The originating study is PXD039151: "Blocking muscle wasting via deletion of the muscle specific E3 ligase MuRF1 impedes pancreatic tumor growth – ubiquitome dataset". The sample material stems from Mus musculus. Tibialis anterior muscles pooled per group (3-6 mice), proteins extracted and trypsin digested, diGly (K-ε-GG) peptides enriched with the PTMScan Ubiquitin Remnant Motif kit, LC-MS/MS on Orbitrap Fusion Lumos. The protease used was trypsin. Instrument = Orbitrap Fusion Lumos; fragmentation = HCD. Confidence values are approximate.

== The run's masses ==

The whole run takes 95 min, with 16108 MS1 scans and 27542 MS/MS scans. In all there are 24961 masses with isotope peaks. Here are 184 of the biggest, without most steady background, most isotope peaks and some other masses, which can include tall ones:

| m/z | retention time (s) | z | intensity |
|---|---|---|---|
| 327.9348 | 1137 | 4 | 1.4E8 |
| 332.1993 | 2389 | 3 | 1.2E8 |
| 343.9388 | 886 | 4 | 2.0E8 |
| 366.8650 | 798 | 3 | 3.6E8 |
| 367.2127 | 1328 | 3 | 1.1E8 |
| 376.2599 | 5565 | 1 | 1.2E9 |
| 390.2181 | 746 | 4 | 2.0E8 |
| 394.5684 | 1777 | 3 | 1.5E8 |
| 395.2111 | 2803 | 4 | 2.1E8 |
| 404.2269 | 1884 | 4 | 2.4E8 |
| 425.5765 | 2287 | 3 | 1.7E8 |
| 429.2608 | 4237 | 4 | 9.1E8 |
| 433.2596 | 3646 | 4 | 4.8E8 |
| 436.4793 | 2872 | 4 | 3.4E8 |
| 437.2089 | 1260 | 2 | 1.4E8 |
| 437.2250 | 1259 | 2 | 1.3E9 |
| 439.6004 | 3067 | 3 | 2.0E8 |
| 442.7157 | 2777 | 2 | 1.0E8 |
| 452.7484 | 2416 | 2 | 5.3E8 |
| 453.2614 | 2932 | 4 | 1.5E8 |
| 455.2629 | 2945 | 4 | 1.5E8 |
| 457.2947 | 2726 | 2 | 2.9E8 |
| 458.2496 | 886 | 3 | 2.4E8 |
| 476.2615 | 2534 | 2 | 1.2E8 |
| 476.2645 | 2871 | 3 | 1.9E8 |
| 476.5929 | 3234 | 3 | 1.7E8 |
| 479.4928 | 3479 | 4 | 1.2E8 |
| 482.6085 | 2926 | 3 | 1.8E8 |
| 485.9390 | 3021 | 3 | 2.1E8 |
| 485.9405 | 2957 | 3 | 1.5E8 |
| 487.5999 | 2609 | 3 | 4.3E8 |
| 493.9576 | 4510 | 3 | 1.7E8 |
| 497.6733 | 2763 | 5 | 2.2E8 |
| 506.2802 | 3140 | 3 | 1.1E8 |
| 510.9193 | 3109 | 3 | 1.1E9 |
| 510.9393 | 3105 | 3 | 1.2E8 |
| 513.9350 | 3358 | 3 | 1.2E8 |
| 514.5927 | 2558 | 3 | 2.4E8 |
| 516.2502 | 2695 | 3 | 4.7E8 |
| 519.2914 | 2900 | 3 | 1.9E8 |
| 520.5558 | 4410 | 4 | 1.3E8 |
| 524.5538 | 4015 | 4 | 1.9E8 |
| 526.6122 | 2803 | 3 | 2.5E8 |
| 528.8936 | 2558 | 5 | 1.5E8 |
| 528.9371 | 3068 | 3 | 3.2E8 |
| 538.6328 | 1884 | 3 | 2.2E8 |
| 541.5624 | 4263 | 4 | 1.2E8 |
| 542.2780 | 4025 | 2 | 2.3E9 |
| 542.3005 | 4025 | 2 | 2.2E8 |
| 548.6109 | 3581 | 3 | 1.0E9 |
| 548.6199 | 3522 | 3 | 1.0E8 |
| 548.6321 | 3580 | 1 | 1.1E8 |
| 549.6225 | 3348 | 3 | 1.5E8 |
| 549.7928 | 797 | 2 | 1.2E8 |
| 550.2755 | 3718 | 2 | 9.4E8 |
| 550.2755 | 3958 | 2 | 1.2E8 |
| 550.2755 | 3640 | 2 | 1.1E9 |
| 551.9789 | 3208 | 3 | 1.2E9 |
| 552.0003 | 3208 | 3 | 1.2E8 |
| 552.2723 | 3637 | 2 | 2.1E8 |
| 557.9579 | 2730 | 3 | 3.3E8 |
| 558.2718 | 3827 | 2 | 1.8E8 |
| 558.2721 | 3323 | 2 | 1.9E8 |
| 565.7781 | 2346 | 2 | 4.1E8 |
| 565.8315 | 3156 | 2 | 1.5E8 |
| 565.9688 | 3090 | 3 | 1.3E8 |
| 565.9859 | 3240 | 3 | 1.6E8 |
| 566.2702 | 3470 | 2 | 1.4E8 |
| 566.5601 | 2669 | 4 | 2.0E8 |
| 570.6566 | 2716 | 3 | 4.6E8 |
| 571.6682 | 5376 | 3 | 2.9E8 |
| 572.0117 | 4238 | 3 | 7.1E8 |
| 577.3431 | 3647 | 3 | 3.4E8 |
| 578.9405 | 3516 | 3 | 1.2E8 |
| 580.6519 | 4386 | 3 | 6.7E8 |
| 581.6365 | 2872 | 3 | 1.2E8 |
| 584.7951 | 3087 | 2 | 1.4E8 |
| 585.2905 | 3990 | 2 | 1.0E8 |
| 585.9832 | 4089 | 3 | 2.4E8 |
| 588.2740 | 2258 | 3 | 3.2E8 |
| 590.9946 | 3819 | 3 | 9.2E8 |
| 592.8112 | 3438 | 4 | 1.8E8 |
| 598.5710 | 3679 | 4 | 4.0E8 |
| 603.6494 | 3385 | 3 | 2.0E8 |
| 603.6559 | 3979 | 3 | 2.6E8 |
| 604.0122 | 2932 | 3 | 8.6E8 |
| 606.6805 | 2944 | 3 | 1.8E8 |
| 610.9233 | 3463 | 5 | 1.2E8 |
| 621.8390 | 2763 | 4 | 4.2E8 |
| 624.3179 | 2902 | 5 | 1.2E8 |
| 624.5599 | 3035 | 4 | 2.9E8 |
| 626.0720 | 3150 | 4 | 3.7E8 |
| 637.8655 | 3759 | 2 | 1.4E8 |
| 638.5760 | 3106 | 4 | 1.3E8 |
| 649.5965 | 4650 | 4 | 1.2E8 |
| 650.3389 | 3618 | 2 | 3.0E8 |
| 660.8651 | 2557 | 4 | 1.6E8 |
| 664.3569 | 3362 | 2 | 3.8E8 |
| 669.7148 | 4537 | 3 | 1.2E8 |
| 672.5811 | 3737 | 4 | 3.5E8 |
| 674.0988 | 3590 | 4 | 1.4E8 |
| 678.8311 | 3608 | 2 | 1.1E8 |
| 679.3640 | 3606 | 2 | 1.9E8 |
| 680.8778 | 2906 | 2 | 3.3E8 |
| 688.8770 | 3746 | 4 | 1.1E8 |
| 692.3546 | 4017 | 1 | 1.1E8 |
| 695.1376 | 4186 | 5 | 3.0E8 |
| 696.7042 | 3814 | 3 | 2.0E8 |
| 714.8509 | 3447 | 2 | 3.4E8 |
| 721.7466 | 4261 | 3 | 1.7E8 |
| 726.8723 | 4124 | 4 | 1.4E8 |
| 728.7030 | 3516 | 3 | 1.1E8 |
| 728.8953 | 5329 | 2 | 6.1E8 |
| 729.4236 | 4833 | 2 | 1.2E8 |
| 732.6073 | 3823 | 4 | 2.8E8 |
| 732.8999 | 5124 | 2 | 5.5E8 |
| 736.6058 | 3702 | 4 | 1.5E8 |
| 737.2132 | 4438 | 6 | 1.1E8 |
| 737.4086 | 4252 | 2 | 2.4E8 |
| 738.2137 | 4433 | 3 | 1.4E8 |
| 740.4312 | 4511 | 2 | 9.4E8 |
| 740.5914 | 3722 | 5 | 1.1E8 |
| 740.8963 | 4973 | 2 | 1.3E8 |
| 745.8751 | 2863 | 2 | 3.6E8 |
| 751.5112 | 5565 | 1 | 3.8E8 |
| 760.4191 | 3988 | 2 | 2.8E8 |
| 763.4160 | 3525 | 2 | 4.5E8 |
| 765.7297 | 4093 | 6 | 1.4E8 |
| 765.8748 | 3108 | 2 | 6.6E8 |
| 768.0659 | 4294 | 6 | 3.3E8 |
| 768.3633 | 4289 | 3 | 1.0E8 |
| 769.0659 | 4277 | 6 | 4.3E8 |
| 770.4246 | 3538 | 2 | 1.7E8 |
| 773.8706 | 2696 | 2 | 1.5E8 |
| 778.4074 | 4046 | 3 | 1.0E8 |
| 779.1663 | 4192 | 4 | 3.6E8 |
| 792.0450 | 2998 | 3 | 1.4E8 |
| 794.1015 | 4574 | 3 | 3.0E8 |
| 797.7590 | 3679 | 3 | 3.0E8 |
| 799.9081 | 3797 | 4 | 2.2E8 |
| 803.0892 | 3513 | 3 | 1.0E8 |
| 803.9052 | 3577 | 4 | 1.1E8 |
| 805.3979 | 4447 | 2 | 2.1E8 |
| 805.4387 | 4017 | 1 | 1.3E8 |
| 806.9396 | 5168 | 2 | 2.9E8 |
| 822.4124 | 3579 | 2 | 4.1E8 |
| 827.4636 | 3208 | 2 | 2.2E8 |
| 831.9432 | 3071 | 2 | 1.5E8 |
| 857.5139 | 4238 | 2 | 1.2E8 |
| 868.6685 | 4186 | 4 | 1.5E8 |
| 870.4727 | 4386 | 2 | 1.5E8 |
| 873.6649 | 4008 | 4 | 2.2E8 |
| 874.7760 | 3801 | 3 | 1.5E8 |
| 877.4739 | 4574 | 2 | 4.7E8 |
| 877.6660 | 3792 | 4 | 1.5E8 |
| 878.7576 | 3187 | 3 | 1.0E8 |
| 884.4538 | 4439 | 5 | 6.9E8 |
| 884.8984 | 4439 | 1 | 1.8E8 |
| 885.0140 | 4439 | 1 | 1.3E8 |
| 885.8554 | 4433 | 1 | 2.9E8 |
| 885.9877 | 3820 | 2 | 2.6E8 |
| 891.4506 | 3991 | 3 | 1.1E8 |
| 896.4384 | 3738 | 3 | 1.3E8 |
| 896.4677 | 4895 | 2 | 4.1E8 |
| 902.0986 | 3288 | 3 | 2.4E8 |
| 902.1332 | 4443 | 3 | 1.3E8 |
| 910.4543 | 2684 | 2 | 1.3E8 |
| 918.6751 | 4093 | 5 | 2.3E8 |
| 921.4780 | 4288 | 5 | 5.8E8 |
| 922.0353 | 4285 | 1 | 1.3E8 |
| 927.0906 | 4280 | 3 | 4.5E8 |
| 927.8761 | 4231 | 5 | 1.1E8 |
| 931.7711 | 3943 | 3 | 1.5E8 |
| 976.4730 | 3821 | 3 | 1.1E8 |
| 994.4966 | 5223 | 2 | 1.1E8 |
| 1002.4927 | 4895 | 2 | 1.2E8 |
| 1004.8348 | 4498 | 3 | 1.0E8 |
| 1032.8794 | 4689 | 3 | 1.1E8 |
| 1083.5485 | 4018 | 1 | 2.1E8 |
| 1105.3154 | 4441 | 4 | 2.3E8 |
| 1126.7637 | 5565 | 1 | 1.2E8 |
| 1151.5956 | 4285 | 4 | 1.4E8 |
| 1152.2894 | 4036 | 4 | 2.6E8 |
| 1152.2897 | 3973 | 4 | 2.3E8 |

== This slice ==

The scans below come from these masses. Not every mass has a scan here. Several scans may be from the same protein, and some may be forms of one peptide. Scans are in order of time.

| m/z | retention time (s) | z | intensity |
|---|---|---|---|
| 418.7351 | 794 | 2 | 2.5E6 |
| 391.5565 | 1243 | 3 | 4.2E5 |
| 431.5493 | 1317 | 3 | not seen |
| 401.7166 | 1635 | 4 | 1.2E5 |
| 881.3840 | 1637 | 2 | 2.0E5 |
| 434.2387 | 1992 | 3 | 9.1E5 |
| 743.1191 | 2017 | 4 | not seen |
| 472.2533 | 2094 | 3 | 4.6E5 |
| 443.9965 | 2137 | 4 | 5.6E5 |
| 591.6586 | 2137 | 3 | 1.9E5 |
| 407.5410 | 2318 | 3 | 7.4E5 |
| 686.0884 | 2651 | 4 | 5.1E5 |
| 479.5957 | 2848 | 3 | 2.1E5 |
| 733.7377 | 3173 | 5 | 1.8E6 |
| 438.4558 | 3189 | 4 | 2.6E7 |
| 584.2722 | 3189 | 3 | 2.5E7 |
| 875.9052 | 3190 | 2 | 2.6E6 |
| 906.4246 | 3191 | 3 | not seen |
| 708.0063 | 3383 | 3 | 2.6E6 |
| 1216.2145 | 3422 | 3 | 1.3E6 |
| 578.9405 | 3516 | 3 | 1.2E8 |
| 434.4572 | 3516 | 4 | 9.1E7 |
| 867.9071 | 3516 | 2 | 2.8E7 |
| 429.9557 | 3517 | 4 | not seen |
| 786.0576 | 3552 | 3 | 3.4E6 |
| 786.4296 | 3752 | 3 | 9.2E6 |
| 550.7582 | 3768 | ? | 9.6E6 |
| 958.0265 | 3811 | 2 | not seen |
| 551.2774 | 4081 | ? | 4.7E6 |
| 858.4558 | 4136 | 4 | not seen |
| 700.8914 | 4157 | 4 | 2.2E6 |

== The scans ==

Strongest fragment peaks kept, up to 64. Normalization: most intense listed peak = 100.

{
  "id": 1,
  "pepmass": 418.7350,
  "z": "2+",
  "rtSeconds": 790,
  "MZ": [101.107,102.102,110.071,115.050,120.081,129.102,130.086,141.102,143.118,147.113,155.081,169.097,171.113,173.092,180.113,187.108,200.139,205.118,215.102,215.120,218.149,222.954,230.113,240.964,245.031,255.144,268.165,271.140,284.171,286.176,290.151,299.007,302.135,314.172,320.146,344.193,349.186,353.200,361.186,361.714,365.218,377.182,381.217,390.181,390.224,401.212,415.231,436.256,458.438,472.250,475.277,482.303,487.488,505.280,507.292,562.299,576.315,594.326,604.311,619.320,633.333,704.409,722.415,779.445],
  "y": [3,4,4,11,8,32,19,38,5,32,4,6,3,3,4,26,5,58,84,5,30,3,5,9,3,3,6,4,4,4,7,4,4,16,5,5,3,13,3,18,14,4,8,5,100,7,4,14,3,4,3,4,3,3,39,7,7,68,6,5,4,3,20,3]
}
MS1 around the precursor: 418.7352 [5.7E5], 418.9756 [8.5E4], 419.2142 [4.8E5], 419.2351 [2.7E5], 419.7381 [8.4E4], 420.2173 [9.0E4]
Peptide call: K[GG]SAAFAK
Estimated confidence: firm, 99%
From: Myosin-binding protein C, slow-type (Mybpc1, A0A571BEN1)
Fragment ions: y6 (594.326); y5 (507.292); y1-H2O (129.102); y1 (147.113); y2 (218.149); y1-NH3 (130.086); y3 (365.218); y4 (436.256); immonium F (120.081); internal AAF (290.151); y6-H2O (576.315); b3 (401.212); internal SAA (230.113); y2-H2O (200.139); b5 (619.320); internal SAAF (377.182); b4 (472.250); internal AAFA (361.186); immonium K (101.107)

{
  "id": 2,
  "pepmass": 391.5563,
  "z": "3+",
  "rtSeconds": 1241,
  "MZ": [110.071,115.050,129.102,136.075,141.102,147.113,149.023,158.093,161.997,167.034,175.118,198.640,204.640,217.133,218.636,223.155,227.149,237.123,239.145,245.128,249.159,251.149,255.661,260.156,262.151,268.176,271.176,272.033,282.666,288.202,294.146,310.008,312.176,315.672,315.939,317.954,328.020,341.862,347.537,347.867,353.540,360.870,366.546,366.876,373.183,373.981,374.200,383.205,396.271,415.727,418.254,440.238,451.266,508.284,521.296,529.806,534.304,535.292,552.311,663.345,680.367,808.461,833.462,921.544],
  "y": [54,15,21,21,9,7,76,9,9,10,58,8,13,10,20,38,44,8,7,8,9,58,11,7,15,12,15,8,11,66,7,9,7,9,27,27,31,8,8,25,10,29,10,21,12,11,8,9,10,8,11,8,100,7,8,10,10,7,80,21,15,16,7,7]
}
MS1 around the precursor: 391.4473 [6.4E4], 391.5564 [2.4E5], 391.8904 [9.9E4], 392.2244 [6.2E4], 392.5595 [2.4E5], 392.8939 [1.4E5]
Peptide call: HLK[GG]QTYIR
Estimated confidence: firm, 99%
From: Myosin-binding protein C, slow-type (Mybpc1, A0A571BEN1)
Fragment ions: y3 (451.266); y4 (552.311); y2 (288.202); b2 (251.149); y1 (175.118); immonium H (110.071); a2 (223.155); y5-NH3 (663.345); immonium Y (136.075); y5 (680.367); y2-NH3 (271.176); y4-H2O (534.304); y1-NH3 (158.093)

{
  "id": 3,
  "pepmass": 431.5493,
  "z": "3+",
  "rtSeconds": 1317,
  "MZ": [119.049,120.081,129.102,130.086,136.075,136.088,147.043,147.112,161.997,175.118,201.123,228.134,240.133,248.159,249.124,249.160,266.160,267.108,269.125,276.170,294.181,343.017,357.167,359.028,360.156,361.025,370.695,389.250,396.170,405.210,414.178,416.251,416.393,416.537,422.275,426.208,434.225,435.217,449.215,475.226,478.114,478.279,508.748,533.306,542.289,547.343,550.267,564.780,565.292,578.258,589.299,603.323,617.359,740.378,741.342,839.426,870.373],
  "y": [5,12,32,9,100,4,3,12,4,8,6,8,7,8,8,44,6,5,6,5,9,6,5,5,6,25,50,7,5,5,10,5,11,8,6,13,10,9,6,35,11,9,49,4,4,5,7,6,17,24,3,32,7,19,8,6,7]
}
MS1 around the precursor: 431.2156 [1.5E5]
Peptide call: YIFEHKGNER
Estimated confidence: firm, 99%
From: Myosin-binding protein C, slow-type (Mybpc1, A0A571BEN1)
Fragment ions: immonium Y (136.075); y6^2 (370.695); y8^2 (508.748); a2 (249.160); y4 (475.226); y5 (603.323); y6 (740.378); y9^2 (565.292); y7-H2O^2 (426.208); immonium F (120.081); internal FEH (414.178); y7^2 (435.217); y1 (175.118); internal HK (266.160); internal FEH-H2O (396.170); internal EH (267.108)

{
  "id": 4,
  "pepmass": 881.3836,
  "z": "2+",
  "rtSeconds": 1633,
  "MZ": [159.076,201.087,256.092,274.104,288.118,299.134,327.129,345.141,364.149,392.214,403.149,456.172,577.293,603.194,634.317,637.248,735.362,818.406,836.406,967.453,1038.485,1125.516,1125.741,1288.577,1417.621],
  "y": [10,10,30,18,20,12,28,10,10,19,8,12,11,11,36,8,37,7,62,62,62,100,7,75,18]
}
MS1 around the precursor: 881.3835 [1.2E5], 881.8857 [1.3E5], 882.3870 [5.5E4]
Peptide call: ADSAEYSAMTTGGQSSAK
Estimated confidence: firm, 99%
From: Myosin-binding protein C, slow-type (Mybpc1, A0A571BEN1)
Fragment ions: y12 (1125.516); y13 (1288.577); y10 (967.453); y9 (836.406); y11 (1038.485); y8 (735.362); y7 (634.317); b3-H2O (256.092); b4-H2O (327.129); internal SAE (288.118); y4 (392.214); y14 (1417.621); b3 (274.104); b5-H2O (456.172); y6 (577.293); b4 (345.141); internal AE (201.087); a2 (159.076); internal AEY (364.149); internal DSAE (403.149); b6 (637.248); y9-H2O (818.406)

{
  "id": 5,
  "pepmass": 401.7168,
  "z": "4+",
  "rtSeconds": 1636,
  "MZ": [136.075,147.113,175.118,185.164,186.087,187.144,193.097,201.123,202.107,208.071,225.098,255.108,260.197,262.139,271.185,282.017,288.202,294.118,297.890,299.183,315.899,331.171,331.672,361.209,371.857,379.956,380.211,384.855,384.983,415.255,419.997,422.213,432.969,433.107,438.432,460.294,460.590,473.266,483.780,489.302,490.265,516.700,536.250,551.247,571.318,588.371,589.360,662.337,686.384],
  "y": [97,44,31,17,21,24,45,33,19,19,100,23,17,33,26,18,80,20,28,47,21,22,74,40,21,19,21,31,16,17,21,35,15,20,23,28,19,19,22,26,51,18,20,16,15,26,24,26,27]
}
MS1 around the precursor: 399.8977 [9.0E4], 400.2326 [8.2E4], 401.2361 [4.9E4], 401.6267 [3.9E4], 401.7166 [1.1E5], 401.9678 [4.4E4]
Peptide call: SHSGKYDLQVKVDK
Estimated confidence: firm, 99%
From: Myosin-binding protein C, slow-type (Mybpc1, A0A571BEN1)
Fragment ions: b2 (225.098); immonium Y (136.075); y1 (147.113); y3 (361.209); y2 (262.139); y4 (489.302); y5 (588.371); b3-H2O (294.118); y13^4 (379.956); y12^3 (460.590); y7^2 (415.255)

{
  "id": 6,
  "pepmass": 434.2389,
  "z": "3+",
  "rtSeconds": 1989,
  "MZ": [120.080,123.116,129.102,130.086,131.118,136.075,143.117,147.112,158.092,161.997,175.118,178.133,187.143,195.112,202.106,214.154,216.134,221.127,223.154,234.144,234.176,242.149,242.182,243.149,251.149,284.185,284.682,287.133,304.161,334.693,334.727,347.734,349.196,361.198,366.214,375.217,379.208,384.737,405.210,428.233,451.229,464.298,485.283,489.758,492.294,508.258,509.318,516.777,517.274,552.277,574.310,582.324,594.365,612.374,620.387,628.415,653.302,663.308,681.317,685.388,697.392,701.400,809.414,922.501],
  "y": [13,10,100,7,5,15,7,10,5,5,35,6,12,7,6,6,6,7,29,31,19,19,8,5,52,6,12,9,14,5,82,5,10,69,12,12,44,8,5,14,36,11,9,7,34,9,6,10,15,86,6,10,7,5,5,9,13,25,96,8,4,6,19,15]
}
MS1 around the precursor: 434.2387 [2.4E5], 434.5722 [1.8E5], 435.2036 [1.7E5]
Peptide call: HLQLKETFER
Estimated confidence: firm, 99%
From: Myosin-binding protein C, slow-type (Mybpc1, A0A571BEN1)
Fragment ions: y5 (681.317); y4 (552.277); b3-H2O (361.198); b2 (251.149); b3 (379.208); y3 (451.229); y1 (175.118); b4 (492.294); a2 (223.154); y5-H2O (663.308); internal LQ (242.149); y6 (809.414); y7 (922.501); y8-NH3^2 (517.274); y2 (304.161); p-H2O^3 (428.233); immonium F (120.080); b6^2 (375.217); b6-H2O^2 (366.214); a4 (464.298); y8-H2O^2 (516.777); y9^2 (582.324); y2-NH3 (287.133); internal LQ-CO (214.154); b5 (620.387); y6^2 (405.210); y1-NH3 (158.092)

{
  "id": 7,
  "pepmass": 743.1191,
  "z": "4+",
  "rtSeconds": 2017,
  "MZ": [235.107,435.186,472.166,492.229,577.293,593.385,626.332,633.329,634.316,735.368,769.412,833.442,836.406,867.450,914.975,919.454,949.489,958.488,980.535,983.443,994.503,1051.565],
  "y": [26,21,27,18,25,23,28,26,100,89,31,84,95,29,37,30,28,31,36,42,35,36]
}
Against scan 4, the neutral mass is about 1207.69 Da heavier. Shared peaks include scan 4's y6, y7, y8 and y9.
Peptide call: KHTLIIEGATKADSAEYSAM[Oxidation]TTGGQSSAK
Estimated confidence: good, 90%
From: Myosin-binding protein C, slow-type (Mybpc1, A0A571BEN1)
Fragment ions: y7 (634.316); y9 (836.406); y8 (735.368); b16^2 (833.442); y10 (983.443); b17^2 (914.975); b18^2 (958.488); b18-H2O^2 (949.489); y6 (577.293); b5 (593.385); y10^2 (492.229)

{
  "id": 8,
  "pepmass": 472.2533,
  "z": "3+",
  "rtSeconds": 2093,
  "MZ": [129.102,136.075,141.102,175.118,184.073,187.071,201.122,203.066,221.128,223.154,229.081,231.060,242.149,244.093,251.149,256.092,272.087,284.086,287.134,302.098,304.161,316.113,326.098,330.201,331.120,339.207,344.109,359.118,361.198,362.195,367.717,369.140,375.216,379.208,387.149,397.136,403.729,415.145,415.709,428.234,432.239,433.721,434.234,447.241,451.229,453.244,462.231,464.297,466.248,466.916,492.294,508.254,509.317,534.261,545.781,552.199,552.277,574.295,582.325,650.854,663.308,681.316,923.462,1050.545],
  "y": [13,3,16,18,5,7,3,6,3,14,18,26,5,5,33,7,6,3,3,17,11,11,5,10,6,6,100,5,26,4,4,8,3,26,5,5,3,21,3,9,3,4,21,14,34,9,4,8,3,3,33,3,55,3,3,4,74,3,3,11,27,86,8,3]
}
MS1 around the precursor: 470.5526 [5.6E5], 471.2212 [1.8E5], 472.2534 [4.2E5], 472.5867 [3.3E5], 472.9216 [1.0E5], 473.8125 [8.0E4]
Compared with scan 6, the neutral mass is about 114.04 Da heavier. The peaks in common include that scan's b2, b3, b4, y1, y2, y3, y4 and y5. Shifted by that mass, divided by the ion's charge: that scan's b6^2 to 432.239, y6 to 923.462, y6^2 to 462.231.
Peptide call: HLQLK[GG]ETFER
Estimated confidence: firm, 99%
From: Myosin-binding protein C, slow-type (Mybpc1, A0A571BEN1)
Fragment ions: y5 (681.316); y4 (552.277); y3 (451.229); b2 (251.149); b4 (492.294); y5-H2O (663.308); b3 (379.208); b3-H2O (361.198); y1 (175.118); a2 (223.154); y2 (304.161); y6 (923.462); a4 (464.297); internal LQ (242.149); b5^2 (367.717); y6^2 (462.231); y2-NH3 (287.134); y8-NH3^2 (574.295); y4-H2O (534.261); b6^2 (432.239); p-H2O^3 (466.248)

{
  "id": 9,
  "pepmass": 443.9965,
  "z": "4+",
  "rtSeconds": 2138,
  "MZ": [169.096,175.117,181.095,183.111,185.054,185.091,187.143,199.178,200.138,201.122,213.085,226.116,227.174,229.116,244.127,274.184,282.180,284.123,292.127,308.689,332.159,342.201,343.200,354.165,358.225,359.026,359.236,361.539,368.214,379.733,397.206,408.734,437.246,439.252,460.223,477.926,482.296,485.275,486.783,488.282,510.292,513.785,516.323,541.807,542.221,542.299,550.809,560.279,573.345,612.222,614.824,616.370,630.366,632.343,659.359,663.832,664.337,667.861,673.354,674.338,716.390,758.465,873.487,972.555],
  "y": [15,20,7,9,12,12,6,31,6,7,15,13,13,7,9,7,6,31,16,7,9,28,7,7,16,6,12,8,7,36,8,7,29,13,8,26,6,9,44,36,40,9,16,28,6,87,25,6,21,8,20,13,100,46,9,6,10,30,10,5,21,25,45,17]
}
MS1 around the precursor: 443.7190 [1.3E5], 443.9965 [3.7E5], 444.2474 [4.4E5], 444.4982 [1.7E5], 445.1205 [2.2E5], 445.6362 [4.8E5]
Peptide call: ILDPAYQVDKGGK[GG]VR
Estimated confidence: firm, 99%
From: Myosin-binding protein C, slow-type (Mybpc1, A0A571BEN1)
Fragment ions: y5 (630.366); y9-NH3^2 (542.299); y10^2 (632.343); y7 (873.487); y8^2 (486.783); b5 (510.292); y6^2 (379.733); internal DPA (284.123); a2 (199.178); y11^2 (667.861); y7^2 (437.246); b3 (342.201); y9-H2O^2 (541.807); y12^3 (477.926); y6 (758.465); y9^2 (550.809); y4 (573.345); y12^2 (716.390); y1 (175.117); y8 (972.555); y3 (516.323); internal YQ (292.127); internal PA (169.096); internal DP (213.085); b4 (439.252); b2 (227.174); internal DP-CO (185.091); b6 (673.354); internal PAY (332.159); internal DK (244.127); internal LDPA (397.206); internal LD-CO (201.122); y2 (274.184); internal LD (229.116); a5 (482.296)

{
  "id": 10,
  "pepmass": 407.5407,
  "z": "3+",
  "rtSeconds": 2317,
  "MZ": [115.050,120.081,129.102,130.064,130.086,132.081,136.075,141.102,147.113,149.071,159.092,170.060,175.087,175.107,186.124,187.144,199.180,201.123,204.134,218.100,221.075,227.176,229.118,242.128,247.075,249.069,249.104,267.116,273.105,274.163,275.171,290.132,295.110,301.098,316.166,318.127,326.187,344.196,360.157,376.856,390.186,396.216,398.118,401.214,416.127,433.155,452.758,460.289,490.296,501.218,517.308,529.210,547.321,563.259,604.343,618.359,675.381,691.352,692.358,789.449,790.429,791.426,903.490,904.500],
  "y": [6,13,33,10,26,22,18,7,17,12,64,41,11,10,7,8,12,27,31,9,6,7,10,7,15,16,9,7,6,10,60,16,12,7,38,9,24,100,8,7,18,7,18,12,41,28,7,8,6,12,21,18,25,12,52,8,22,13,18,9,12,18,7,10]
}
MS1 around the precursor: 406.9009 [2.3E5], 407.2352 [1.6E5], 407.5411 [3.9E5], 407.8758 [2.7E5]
Peptide call: WMDLASK[GG]AGK
Estimated confidence: firm, 99%
From: Myosin-binding protein C, slow-type (Mybpc1, A0A571BEN1)
Fragment ions: immonium W (159.092); y3 (275.171); y5 (604.343); y1-H2O (129.102); y2 (204.134); b3 (433.155); y1-NH3 (130.086); y6 (675.381); y4 (517.308); y1 (147.113); a2 (290.132); internal ASK[GG] (401.214); b2 (318.127); internal MDL (360.157); y8 (903.490); y2-H2O (186.124)

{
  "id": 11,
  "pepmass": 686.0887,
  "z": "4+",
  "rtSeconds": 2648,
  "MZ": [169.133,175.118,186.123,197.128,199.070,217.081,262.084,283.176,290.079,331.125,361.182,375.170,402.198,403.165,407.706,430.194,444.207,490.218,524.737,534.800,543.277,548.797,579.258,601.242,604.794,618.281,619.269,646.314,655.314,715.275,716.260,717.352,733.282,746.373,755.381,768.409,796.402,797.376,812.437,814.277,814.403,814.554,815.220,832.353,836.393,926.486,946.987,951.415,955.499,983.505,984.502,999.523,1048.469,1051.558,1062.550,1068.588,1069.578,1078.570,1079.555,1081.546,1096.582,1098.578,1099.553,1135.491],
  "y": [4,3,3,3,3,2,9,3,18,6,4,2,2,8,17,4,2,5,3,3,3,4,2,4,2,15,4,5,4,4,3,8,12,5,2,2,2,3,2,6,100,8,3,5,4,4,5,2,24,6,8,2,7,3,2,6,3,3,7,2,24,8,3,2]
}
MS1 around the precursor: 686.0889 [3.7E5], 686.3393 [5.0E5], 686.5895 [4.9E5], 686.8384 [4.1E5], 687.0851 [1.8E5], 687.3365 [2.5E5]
Peptide call: C[Carbamidomethyl]EISENVPGKWTK[GG]NGLPVQEGER
Estimated confidence: fair, 65%
Also possible: C[Carbamidomethyl]EISENVPGK[GG]WTKNGLPVQEGER, speculative, 30%
From: Myosin-binding protein C, slow-type (Mybpc1, A0A571BEN1)
Fragment ions (top candidate): y7 (814.403); y16^2 (955.499); b2 (290.079); y7^2 (407.706); y5 (618.281); b6 (733.282); a2 (262.084); b3 (403.165); y6 (717.352); y9 (984.502); internal SEN (331.125); y16-NH3^2 (946.987); y4 (490.218); b7 (832.353); y3 (361.182); internal VP-CO (169.133); b6-H2O (715.275); internal SENV (430.194); internal PGK (283.176); internal SE-H2O (199.070); y7-NH3 (797.376); y1 (175.118); y13^3 (543.277); internal GK (186.123); internal VP (197.128); b6-NH3 (716.260); internal PGKWTK[GG] (812.437); a3 (375.170); y7-H2O (796.402); internal SE (217.081); internal ISEN (444.207)

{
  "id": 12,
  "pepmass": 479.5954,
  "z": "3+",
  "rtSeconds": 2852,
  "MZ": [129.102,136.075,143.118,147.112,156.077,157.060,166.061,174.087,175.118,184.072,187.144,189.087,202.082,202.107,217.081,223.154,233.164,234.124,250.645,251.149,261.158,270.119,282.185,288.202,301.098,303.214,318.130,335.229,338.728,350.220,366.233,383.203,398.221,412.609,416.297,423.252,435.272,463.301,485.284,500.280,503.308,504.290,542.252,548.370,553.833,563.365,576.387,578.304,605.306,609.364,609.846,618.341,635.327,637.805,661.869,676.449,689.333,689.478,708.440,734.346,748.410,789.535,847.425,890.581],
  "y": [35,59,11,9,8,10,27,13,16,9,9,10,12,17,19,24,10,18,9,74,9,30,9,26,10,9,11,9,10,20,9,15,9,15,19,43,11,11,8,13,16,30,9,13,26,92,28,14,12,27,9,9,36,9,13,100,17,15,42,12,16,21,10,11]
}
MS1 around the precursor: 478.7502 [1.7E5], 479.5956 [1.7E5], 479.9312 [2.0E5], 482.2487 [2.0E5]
Peptide call: NSETDTIIFIRK
Estimated confidence: firm, 99%
From: Myosin-binding protein C, slow-type (Mybpc1, A0A571BEN1)
Fragment ions: y5 (676.449); y4 (563.365); y1-H2O (129.102); y9^2 (553.833); y6 (789.535); y3 (416.297); y8^2 (503.308); a2 (174.087); y11^2 (661.869); b2 (202.082); y7 (890.581); internal SET (318.130); y5^2 (338.728); y1 (147.112); y10-NH3^2 (609.846); y2 (303.214); y4^2 (282.185); b2-H2O (184.072)

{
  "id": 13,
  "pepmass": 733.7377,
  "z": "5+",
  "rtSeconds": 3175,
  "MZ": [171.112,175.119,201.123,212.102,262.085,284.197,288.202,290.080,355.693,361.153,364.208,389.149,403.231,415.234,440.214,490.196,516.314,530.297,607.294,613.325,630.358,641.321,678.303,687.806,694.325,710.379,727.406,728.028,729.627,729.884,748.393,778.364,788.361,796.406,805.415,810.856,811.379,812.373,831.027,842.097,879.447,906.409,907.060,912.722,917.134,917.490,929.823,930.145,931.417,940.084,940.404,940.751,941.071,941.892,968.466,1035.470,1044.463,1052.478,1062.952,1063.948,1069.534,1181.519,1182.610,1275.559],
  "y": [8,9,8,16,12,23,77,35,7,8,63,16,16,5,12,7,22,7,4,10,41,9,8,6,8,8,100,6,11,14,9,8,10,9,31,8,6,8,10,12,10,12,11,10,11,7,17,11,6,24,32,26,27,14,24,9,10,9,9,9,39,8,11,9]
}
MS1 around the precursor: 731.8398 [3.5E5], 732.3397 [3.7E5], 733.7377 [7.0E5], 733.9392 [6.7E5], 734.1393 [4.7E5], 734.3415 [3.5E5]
Peptide call: C[Carbamidomethyl]EVTYKDKFDSC[Carbamidomethyl]SFDLEVHESTGTTPNIDIR at M+1
Estimated confidence: good, 90%
From: Myosin-binding protein C, slow-type (Mybpc1, A0A571BEN1)
Fragment ions: y6 (727.406); y2 (288.202); y6^2 (364.208); y5 (630.358); b2 (290.080); y4 (516.314); y3 (403.231); internal PN (212.102); b3 (389.149); b15^2 (941.892); a2 (262.085); internal PNID (440.214); y5-NH3 (613.325); b17^2 (1062.952); y1 (175.119); a3 (361.153); y6-NH3 (710.379); internal VT (201.123); b11-H2O^2 (678.303); b4 (490.196); y6-NH3^2 (355.693)

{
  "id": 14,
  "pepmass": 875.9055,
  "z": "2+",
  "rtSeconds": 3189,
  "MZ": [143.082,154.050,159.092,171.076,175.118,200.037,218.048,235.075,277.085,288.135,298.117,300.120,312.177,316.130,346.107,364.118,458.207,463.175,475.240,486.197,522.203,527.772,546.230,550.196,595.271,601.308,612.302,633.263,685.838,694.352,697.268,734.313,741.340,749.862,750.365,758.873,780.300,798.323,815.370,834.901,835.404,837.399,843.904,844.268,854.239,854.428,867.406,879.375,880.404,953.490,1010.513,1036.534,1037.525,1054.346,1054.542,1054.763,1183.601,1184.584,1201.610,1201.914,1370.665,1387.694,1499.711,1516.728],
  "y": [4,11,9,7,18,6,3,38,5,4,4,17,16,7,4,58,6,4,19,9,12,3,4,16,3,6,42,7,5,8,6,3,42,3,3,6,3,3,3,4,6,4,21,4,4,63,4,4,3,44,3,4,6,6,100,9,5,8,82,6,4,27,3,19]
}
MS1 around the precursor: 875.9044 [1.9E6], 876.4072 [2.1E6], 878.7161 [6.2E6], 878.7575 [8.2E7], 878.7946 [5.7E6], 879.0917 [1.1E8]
Peptide call: SM[Oxidation]EWFTVIEHYHR
Estimated confidence: firm, 99%
From: Myosin-binding protein C, slow-type (Mybpc1, A0A571BEN1)
Fragment ions: y8 (1054.542); y9 (1201.610); y6 (854.428); b3 (364.118); y7 (953.490); y4 (612.302); y5 (741.340); b2 (235.075); y10 (1387.694); p-CH4SO^2 (843.904); y11 (1516.728); y3 (475.240); y1 (175.118); b3-CH4SO (300.120); y2 (312.177); b4 (550.196); a4 (522.203); immonium W (159.092); b4-CH4SO (486.197); y10^2 (694.352); y9-NH3 (1184.584); b2-CH4SO (171.076); b5-CH4SO (633.263); internal EW (316.130); y8-NH3 (1037.525); y11^2 (758.873); b5 (697.268); y9^2 (601.308); y3-NH3 (458.207); internal M[Oxidation]E (277.085); y9-H2O (1183.601); y10-NH3^2 (685.838); internal EW-CO (288.135); b3-H2O (346.107); y8-H2O (1036.534); y6-NH3 (837.399); internal EW-H2O (298.117); y10-NH3 (1370.665); b7-H2O (879.375); b6-H2O (780.300); b6 (798.323); y11-NH3 (1499.711); y11-NH3^2 (750.365); y11-H2O^2 (749.862); y8^2 (527.772); y4-NH3 (595.271); b6-CH4SO (734.313)

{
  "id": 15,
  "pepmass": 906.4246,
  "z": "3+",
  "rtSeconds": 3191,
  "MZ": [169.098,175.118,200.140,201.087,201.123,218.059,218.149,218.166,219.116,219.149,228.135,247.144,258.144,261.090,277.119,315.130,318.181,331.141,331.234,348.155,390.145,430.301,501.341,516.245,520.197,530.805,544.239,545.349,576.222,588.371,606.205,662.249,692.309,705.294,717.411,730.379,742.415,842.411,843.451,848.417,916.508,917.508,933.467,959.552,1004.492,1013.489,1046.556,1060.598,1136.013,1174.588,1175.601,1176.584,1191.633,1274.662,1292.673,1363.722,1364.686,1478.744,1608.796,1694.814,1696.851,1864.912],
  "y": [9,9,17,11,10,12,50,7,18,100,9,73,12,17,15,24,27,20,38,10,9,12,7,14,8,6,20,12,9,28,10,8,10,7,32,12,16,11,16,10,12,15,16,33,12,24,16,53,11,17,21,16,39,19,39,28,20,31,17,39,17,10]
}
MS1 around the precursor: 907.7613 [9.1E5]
Peptide call: VFAENMC[Carbamidomethyl]GLSEDATMTK[GG]ESAVIAK at M+1
Estimated confidence: firm, 98%
From: Myosin-binding protein C, slow-type (Mybpc1, A0A571BEN1)
Fragment ions: a2 (219.149); b2 (247.144); y9 (1060.598); y2 (218.149); y10 (1191.633); y15 (1694.814); y11 (1292.673); y3 (331.234); y8 (959.552); y7 (717.411); y13 (1478.744); y6 (588.371); y12 (1363.722); b3 (318.181); internal AEN (315.130); b5-NH3 (544.239); internal C[Carbamidomethyl]GL (331.141); y11-H2O (1274.662); y2-H2O (200.140); y4 (430.301); internal C[Carbamidomethyl]G (218.059); internal GLS (258.144); internal AE (201.087); y17 (1864.912); internal FAE (348.155); b6 (692.309); y2-NH3 (201.123); y5 (501.341); y9^2 (530.805)

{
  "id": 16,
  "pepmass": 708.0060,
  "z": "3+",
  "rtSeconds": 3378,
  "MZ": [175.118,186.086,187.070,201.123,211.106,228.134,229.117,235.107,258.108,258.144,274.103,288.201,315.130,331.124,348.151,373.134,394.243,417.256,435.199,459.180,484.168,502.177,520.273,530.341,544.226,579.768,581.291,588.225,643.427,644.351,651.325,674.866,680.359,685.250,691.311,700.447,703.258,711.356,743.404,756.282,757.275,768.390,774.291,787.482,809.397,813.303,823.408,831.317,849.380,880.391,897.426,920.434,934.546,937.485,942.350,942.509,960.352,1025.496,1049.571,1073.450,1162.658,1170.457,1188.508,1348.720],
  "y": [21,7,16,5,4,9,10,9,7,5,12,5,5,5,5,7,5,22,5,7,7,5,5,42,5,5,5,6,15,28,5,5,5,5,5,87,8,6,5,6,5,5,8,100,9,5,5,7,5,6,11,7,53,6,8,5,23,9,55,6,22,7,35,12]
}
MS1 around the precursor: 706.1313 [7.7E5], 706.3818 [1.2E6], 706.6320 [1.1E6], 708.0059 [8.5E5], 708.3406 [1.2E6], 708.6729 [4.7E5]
Peptide call: SGEGQEDAGELDFSGLLK[GG]R
Estimated confidence: firm, 99%
From: Myosin-binding protein C, slow-type (Mybpc1, A0A571BEN1)
Fragment ions: y6 (787.482); y5 (700.447); y8 (1049.571); y7 (934.546); y3 (530.341); b10 (960.352); y2 (417.256); y9 (1162.658); y1 (175.118); internal GE (187.070); y4 (643.427); y11 (1348.720); b3 (274.103); internal LD (229.117); internal FS (235.107); b10-H2O (942.350); b8 (774.291); b7 (703.258); internal QE (258.108); b12-H2O (1170.457); internal GQ (186.086); b5 (459.180); internal QED (373.134); b9 (831.317); b8-H2O (756.282); b6 (588.225); b11 (1073.450); b4 (331.124); y11^2 (674.866); b9-H2O (813.303); y6^2 (394.243); internal SGL (258.144); y14-H2O^2 (823.408); b7-H2O (685.250); internal LD-CO (201.123); internal EGQ (315.130)

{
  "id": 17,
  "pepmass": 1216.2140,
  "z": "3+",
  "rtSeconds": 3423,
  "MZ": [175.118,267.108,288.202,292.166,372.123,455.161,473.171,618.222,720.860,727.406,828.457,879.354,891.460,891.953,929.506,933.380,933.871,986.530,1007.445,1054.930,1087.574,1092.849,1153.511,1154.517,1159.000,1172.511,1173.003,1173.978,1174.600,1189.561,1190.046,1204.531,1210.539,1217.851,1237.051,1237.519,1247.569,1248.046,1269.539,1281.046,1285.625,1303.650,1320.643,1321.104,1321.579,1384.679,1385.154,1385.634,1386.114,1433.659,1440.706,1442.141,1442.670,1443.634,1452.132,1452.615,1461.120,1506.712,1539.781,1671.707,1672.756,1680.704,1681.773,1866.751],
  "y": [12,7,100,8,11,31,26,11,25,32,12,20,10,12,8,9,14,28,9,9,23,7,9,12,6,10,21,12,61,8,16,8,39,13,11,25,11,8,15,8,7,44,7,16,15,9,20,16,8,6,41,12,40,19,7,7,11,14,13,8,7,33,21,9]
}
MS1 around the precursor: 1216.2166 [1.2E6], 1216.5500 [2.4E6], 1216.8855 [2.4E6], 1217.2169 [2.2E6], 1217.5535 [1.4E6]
Peptide call: C[Pyro-carbamidomethyl]EVTYKDKFDSC[Carbamidomethyl]SFDLEVHESTGTTPNIDIR
Estimated confidence: fair, 70%
From: Myosin-binding protein C, slow-type (Mybpc1, A0A571BEN1), if the peptide is right
Fragment ions: y2 (288.202); y11 (1174.600); y12 (1303.650); y13 (1440.706); p-NH3^3 (1210.539); y6 (727.406); b4-H2O (455.161); y9 (986.530); b4 (473.171); y13^2 (720.860); y10 (1087.574); b19^2+i (1173.003); b7 (879.354); b10 (1269.539); y14 (1539.781); y25^2 (1442.141); y1 (175.118); y7 (828.457); b9 (1154.517); b5-H2O (618.222); b3 (372.123); b19^2 (1172.511); y16^2 (891.460); b15^2 (933.380); b8 (1007.445); b29-NH3^2 (1671.707); y8 (929.506); internal YK (292.166); y21^2 (1189.561); internal HE (267.108); b25-NH3^2 (1452.132); y12-H2O (1285.625); y25-NH3^2 (1433.659)

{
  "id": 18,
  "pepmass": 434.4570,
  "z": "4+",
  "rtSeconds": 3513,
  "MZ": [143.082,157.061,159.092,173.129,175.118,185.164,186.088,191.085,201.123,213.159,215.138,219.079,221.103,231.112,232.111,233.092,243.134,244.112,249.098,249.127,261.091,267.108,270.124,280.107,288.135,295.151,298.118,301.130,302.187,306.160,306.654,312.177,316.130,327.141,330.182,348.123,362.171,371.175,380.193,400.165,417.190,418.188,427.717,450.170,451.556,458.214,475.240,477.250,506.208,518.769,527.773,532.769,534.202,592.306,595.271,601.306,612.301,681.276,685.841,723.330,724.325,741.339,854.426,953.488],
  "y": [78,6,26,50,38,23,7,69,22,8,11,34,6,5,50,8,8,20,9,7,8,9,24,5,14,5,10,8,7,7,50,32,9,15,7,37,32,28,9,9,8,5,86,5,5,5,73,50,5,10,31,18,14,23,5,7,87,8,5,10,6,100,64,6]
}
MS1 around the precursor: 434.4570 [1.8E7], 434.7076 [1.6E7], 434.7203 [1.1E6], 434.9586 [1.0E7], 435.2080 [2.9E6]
Against scan 14, this peptide measures about 16.00 Da lighter. The peaks in common include scan 14's y2, y3, y4, y5, y6, y7, y8^2 and y9^2. Shifted by that mass: that scan's b2 to 219.079, b3 to 348.123, b4 to 534.202, b5 to 681.276.
Peptide call: SMEWFTVIEHYHR
Estimated confidence: firm, 99%
From: Myosin-binding protein C, slow-type (Mybpc1, A0A571BEN1)
Fragment ions: y5 (741.339); y4 (612.301); y6^2 (427.717); y3 (475.240); a2 (191.085); y6 (854.426); internal TV-CO (173.129); y4^2 (306.654); y7^2 (477.250); y1 (175.118); b3 (348.123); b2 (219.079); y5-H2O^2 (362.171); y2 (312.177); y8^2 (527.773); y5^2 (371.175); immonium W (159.092); y9-H2O^2 (592.306); internal VI-CO (185.164); internal TV (201.123); b4 (534.202); internal EW-CO (288.135); internal IE-CO (215.138); internal EW-H2O (298.118); y5-H2O (723.330); y8-H2O^2 (518.769); internal IEH (380.193); internal EW (316.130); internal EH-H2O (249.098); internal EH (267.108); internal HY (301.130); b5 (681.276); internal ME (261.091); internal IE (243.134); internal VI (213.159); y9^2 (601.306); y7 (953.488); a4 (506.208); y10-NH3^2 (685.841); y2-NH3 (295.151); y3-NH3 (458.214); y4-NH3 (595.271)

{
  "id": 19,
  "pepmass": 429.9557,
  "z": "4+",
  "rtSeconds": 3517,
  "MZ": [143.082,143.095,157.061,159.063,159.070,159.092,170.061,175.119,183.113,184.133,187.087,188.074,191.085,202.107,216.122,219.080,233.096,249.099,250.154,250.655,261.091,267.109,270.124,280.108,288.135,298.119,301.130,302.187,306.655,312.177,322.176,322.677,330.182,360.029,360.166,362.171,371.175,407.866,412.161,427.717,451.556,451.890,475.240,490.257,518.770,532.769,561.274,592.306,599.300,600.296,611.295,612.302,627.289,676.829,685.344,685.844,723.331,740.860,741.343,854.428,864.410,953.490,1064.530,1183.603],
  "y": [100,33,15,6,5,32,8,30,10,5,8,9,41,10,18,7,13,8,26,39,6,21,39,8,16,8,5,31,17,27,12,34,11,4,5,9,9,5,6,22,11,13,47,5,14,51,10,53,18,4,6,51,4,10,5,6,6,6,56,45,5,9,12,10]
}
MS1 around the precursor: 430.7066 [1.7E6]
Relative to scan 18, the neutral mass is about 18.01 Da lighter. Recurring here: that scan's y3, y4, y4^2, y5, y5^2, y6, y6^2 and y7. Shifted by that mass, divided by the ion's charge: that scan's y8^2 to 518.770, y9^2 to 592.306.
Peptide call: SMEWFT[Dehydrated]VIEHYHR
Estimated confidence: good, 90%
From: Myosin-binding protein C, slow-type (Mybpc1, A0A571BEN1)
Fragment ions: y5 (741.343); y9^2 (592.306); y4 (612.302); y3 (475.240); y6 (854.428); a2 (191.085); immonium W (159.092); y1 (175.119); y2 (312.177); y6^2 (427.717); internal EH (267.109); y4^2 (306.655); y8^2 (518.770); internal ME-CO (233.096); internal FT[Dehydrated]V (330.182); y10-NH3^2 (676.829); internal T[Dehydrated]V (183.113); y9 (1183.603); y5-H2O^2 (362.171); y7 (953.490); y5^2 (371.175); internal EH-H2O (249.099); b2 (219.080); internal ME (261.091); y10^2+i (685.844); y5-H2O (723.331); y11-H2O^2 (740.860); y10^2 (685.344); internal HY (301.130)

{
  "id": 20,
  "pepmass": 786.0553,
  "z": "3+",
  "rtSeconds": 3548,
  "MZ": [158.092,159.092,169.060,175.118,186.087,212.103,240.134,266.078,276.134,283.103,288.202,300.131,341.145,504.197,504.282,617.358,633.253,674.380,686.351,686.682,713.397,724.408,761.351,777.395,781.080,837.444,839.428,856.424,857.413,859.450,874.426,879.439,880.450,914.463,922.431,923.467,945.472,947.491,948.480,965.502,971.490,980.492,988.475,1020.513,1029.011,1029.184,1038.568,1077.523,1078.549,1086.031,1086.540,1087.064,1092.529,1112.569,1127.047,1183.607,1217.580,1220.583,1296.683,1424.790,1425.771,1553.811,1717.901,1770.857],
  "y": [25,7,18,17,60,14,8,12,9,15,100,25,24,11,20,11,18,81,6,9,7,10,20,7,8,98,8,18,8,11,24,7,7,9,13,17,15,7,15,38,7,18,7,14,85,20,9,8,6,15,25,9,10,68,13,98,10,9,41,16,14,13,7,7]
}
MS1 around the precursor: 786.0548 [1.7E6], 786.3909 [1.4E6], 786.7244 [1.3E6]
Peptide call: NANPNEYEKIAFQYGITDLR
Estimated confidence: firm, 99%
From: Myosin-binding protein C, slow-type (Mybpc1, A0A571BEN1)
Fragment ions: y2 (288.202); y7 (837.444); y10 (1183.607); y17^2 (1029.011); y6 (674.380); y9 (1112.569); b2 (186.087); y11 (1296.683); y8 (965.502); y18^2+i (1086.540); a2 (158.092); b3 (300.131); internal PNE (341.145); y4 (504.282); y16^2 (980.492); b2-NH3 (169.060); internal PNEYE (633.253); y15^2 (923.467); y1 (175.118); y12 (1424.790); y8-NH3 (948.480); b3-NH3 (283.103); y18^2 (1086.031); internal NP (212.103); y17-NH3^2 (1020.513); y13 (1553.811); y5 (617.358); internal FQ (276.134); y17^3+i (686.682); y15-H2O^2 (914.463); y18-NH3^2 (1077.523); y16-H2O^2 (971.490); y8-H2O (947.491); y17^3 (686.351)

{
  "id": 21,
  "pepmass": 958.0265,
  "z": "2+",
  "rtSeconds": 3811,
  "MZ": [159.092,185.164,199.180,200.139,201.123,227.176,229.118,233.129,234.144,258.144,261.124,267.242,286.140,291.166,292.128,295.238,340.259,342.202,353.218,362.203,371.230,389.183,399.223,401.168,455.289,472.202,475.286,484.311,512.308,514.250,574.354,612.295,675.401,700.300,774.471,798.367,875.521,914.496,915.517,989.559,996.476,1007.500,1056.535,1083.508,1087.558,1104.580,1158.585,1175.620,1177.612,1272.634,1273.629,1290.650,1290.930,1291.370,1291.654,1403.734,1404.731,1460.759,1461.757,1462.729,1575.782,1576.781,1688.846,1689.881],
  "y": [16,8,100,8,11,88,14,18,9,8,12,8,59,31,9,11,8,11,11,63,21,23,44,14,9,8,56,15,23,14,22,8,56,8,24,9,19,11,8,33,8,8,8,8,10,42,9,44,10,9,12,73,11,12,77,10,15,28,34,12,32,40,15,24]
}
Peptide call: IILDGLDADNTVTVIAGSK
Estimated confidence: firm, 99%
From: Myosin-binding protein C, slow-type (Mybpc1, A0A571BEN1)
Fragment ions: a2 (199.180); b2 (227.176); y13+i (1291.654); y13 (1290.650); y4 (362.203); internal LDG (286.140); y7 (675.401); y5 (475.286); y12 (1175.620); internal ILDG (399.223); y11 (1104.580); y16+i (1576.781); y15+i (1461.757); y10 (989.559); y16 (1575.782); y3 (291.166); y15 (1460.759); y8 (774.471); b5 (512.308); y6 (574.354); y9 (875.521); y17 (1688.846); a5 (484.311); y14+i (1404.731); internal LD (229.118); internal DGLD (401.168); y13-NH3 (1273.629); internal ILD (342.202); internal TV (201.123); y14 (1403.734); y11-NH3 (1087.558); y13-H2O (1272.634); b4 (455.289); y2 (234.144); y12-NH3 (1158.585); b3 (340.259)

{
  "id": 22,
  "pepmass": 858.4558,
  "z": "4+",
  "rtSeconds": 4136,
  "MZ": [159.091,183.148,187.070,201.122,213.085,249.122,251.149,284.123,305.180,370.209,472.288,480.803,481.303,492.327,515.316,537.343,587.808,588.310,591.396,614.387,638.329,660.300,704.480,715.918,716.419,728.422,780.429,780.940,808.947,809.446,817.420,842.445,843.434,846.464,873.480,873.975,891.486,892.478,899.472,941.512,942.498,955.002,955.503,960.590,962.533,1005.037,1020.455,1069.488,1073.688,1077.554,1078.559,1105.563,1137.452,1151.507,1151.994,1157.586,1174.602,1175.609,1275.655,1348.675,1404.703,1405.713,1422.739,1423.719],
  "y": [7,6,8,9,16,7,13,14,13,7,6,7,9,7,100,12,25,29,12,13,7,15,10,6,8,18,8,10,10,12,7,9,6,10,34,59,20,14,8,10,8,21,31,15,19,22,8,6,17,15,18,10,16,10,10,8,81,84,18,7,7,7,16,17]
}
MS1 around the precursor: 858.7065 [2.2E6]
Peptide call: IHKLVIANALIEDEGEYVFTPDAYNVPLSAK at M+1
Estimated confidence: firm, 99%
From: Myosin-binding protein C, slow-type (Mybpc1, A0A571BEN1)
Fragment ions: y5 (515.316); y11+i (1175.609); y11 (1174.602); b16^2+i (873.975); b16^2 (873.480); b17^2+i (955.503); y11^2+i (588.310); y11^2 (587.808); b17^2 (955.002); y8 (891.486); y9 (962.533); y7 (728.422); y10+i (1078.559); y12 (1275.655); b10 (1073.688); internal PD (213.085); y13 (1422.739); y10 (1077.554); internal PDAYNV (660.300); b9 (960.590); internal PDA (284.123); y6 (614.387); y3 (305.180); b2 (251.149); b10^2 (537.343); b5 (591.396); b15^2+i (809.446); b6 (704.480); b15^2 (808.947); b9^2+i (481.303); y2-NH3 (201.122); internal EG (187.070); b13^2+i (716.419); b14^2 (780.429); y11-NH3 (1157.586); y12^2 (638.329); b9^2 (480.803); y13-NH3 (1405.713); internal FT (249.122); y13-H2O (1404.703); b4 (492.327); internal IANA (370.209); b13^2 (715.918); b9-NH3^2 (472.288)

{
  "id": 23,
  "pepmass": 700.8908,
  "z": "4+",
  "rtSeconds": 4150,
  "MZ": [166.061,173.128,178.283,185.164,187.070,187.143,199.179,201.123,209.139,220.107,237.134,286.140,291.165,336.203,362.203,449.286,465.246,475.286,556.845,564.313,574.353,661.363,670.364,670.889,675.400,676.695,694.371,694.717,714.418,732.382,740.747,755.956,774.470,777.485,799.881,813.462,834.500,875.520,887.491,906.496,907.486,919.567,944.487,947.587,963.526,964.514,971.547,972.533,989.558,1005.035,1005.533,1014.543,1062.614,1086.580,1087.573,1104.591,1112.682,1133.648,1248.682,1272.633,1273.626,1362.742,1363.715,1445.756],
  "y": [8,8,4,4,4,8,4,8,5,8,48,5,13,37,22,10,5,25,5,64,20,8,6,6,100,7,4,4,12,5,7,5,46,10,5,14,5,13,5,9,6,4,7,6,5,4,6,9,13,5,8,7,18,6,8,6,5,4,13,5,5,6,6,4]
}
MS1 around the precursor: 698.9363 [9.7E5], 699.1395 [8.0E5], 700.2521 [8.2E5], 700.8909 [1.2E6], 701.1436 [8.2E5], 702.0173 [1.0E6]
Relative to scan 21, the neutral mass is about 885.50 Da heavier. Recurring here: scan 21's y4, y5, y6, y7, y8, y9, y10 and y11. Moved by the same mass: that scan's b2 to 1112.682 (b10 here).
Peptide call: VHVIDPPKIILDGLDADNTVTVIAGSK
Estimated confidence: firm, 99%
From: Myosin-binding protein C, slow-type (Mybpc1, A0A571BEN1)
Fragment ions: y7 (675.400); b5 (564.313); b2 (237.134); y8 (774.470); b3 (336.203); y5 (475.286); y4 (362.203); y6 (574.353); b15^2 (813.462); y3 (291.165); y9 (875.520); y10 (989.558); b4 (449.286); y10-NH3 (972.533); b17^2 (906.496); b6 (661.363); y11-NH3 (1087.573); b19-NH3^2 (1005.533); internal TV-CO (173.128); internal TV (201.123); y11 (1104.591); b12^2 (670.889); y11-H2O (1086.580); y10-H2O (971.547); internal LDG (286.140); b18^2 (963.526); b19-H2O^2 (1005.035); y13-NH3 (1273.626); b10^2 (556.845); b10 (1112.682); y13-H2O (1272.633); internal HVID (465.246); a2 (209.139); b14^2 (755.956); internal DA (187.070)

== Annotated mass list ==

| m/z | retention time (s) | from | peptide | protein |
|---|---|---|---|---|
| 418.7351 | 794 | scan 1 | K[GG]SAAFAK | Mybpc1 |
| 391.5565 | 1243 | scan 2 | HLK[GG]QTYIR | Mybpc1 |
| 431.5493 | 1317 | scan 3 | YIFEHKGNER | Mybpc1 |
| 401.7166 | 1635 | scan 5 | SHSGKYDLQVKVDK | Mybpc1 |
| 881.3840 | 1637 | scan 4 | ADSAEYSAMTTGGQSSAK | Mybpc1 |
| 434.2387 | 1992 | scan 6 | HLQLKETFER | Mybpc1 |
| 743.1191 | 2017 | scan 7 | KHTLIIEGATKADSAEYSAM[Oxidation]TTGGQSSAK | Mybpc1 |
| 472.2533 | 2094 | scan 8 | HLQLK[GG]ETFER | Mybpc1 |
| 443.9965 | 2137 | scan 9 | ILDPAYQVDKGGK[GG]VR | Mybpc1 |
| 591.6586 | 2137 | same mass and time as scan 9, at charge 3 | ILDPAYQVDKGGK[GG]VR | Mybpc1 |
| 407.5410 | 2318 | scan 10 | WMDLASK[GG]AGK | Mybpc1 |
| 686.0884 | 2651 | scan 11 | C[Carbamidomethyl]EISENVPGKWTK[GG]NGLPVQEGER (site uncertain) | Mybpc1 |
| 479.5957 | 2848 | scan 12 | NSETDTIIFIRK | Mybpc1 |
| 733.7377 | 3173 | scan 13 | C[Carbamidomethyl]EVTYKDKFDSC[Carbamidomethyl]SFDLEVHESTGTTPNIDIR at M+1 | Mybpc1 |
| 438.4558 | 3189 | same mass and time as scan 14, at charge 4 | SM[Oxidation]EWFTVIEHYHR | Mybpc1 |
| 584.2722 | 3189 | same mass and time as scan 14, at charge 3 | SM[Oxidation]EWFTVIEHYHR | Mybpc1 |
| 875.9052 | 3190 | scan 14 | SM[Oxidation]EWFTVIEHYHR | Mybpc1 |
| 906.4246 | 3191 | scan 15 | VFAENMC[Carbamidomethyl]GLSEDATMTK[GG]ESAVIAK at M+1 | Mybpc1 |
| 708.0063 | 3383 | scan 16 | SGEGQEDAGELDFSGLLK[GG]R | Mybpc1 |
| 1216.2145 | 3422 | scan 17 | C[Pyro-carbamidomethyl]EVTYKDKFDSC[Carbamidomethyl]SFDLEVHESTGTTPNIDIR (uncertain) | Mybpc1, if the peptide is right |
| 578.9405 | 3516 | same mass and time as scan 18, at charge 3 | SMEWFTVIEHYHR | Mybpc1 |
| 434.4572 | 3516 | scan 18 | SMEWFTVIEHYHR | Mybpc1 |
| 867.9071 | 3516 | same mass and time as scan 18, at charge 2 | SMEWFTVIEHYHR | Mybpc1 |
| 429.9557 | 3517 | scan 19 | SMEWFT[Dehydrated]VIEHYHR | Mybpc1 |
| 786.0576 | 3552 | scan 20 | NANPNEYEKIAFQYGITDLR | Mybpc1 |
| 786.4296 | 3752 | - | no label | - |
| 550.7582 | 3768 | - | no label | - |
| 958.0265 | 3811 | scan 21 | IILDGLDADNTVTVIAGSK | Mybpc1 |
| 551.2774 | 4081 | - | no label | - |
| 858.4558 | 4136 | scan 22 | IHKLVIANALIEDEGEYVFTPDAYNVPLSAK at M+1 | Mybpc1 |
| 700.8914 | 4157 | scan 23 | VHVIDPPKIILDGLDADNTVTVIAGSK | Mybpc1 |

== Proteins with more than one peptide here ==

- Scans 1, 2, 3, 4, 5, 6, 7, 8, 9, 10, 11, 12, 13, 14, 15, 16, 18, 19, 20, 21, 22 and 23: 19 peptides of Myosin-binding protein C, slow-type (Mybpc1, A0A571BEN1). These scans cover residues 86-105, 129-159, 165-183, 203-222, 237-258, 285-294, 384-412, 441-463, 472-529, 813-820, 858-869, 873-886, 944-956 and 974-997 of its 1139 residues. Scan 17 may belong here too.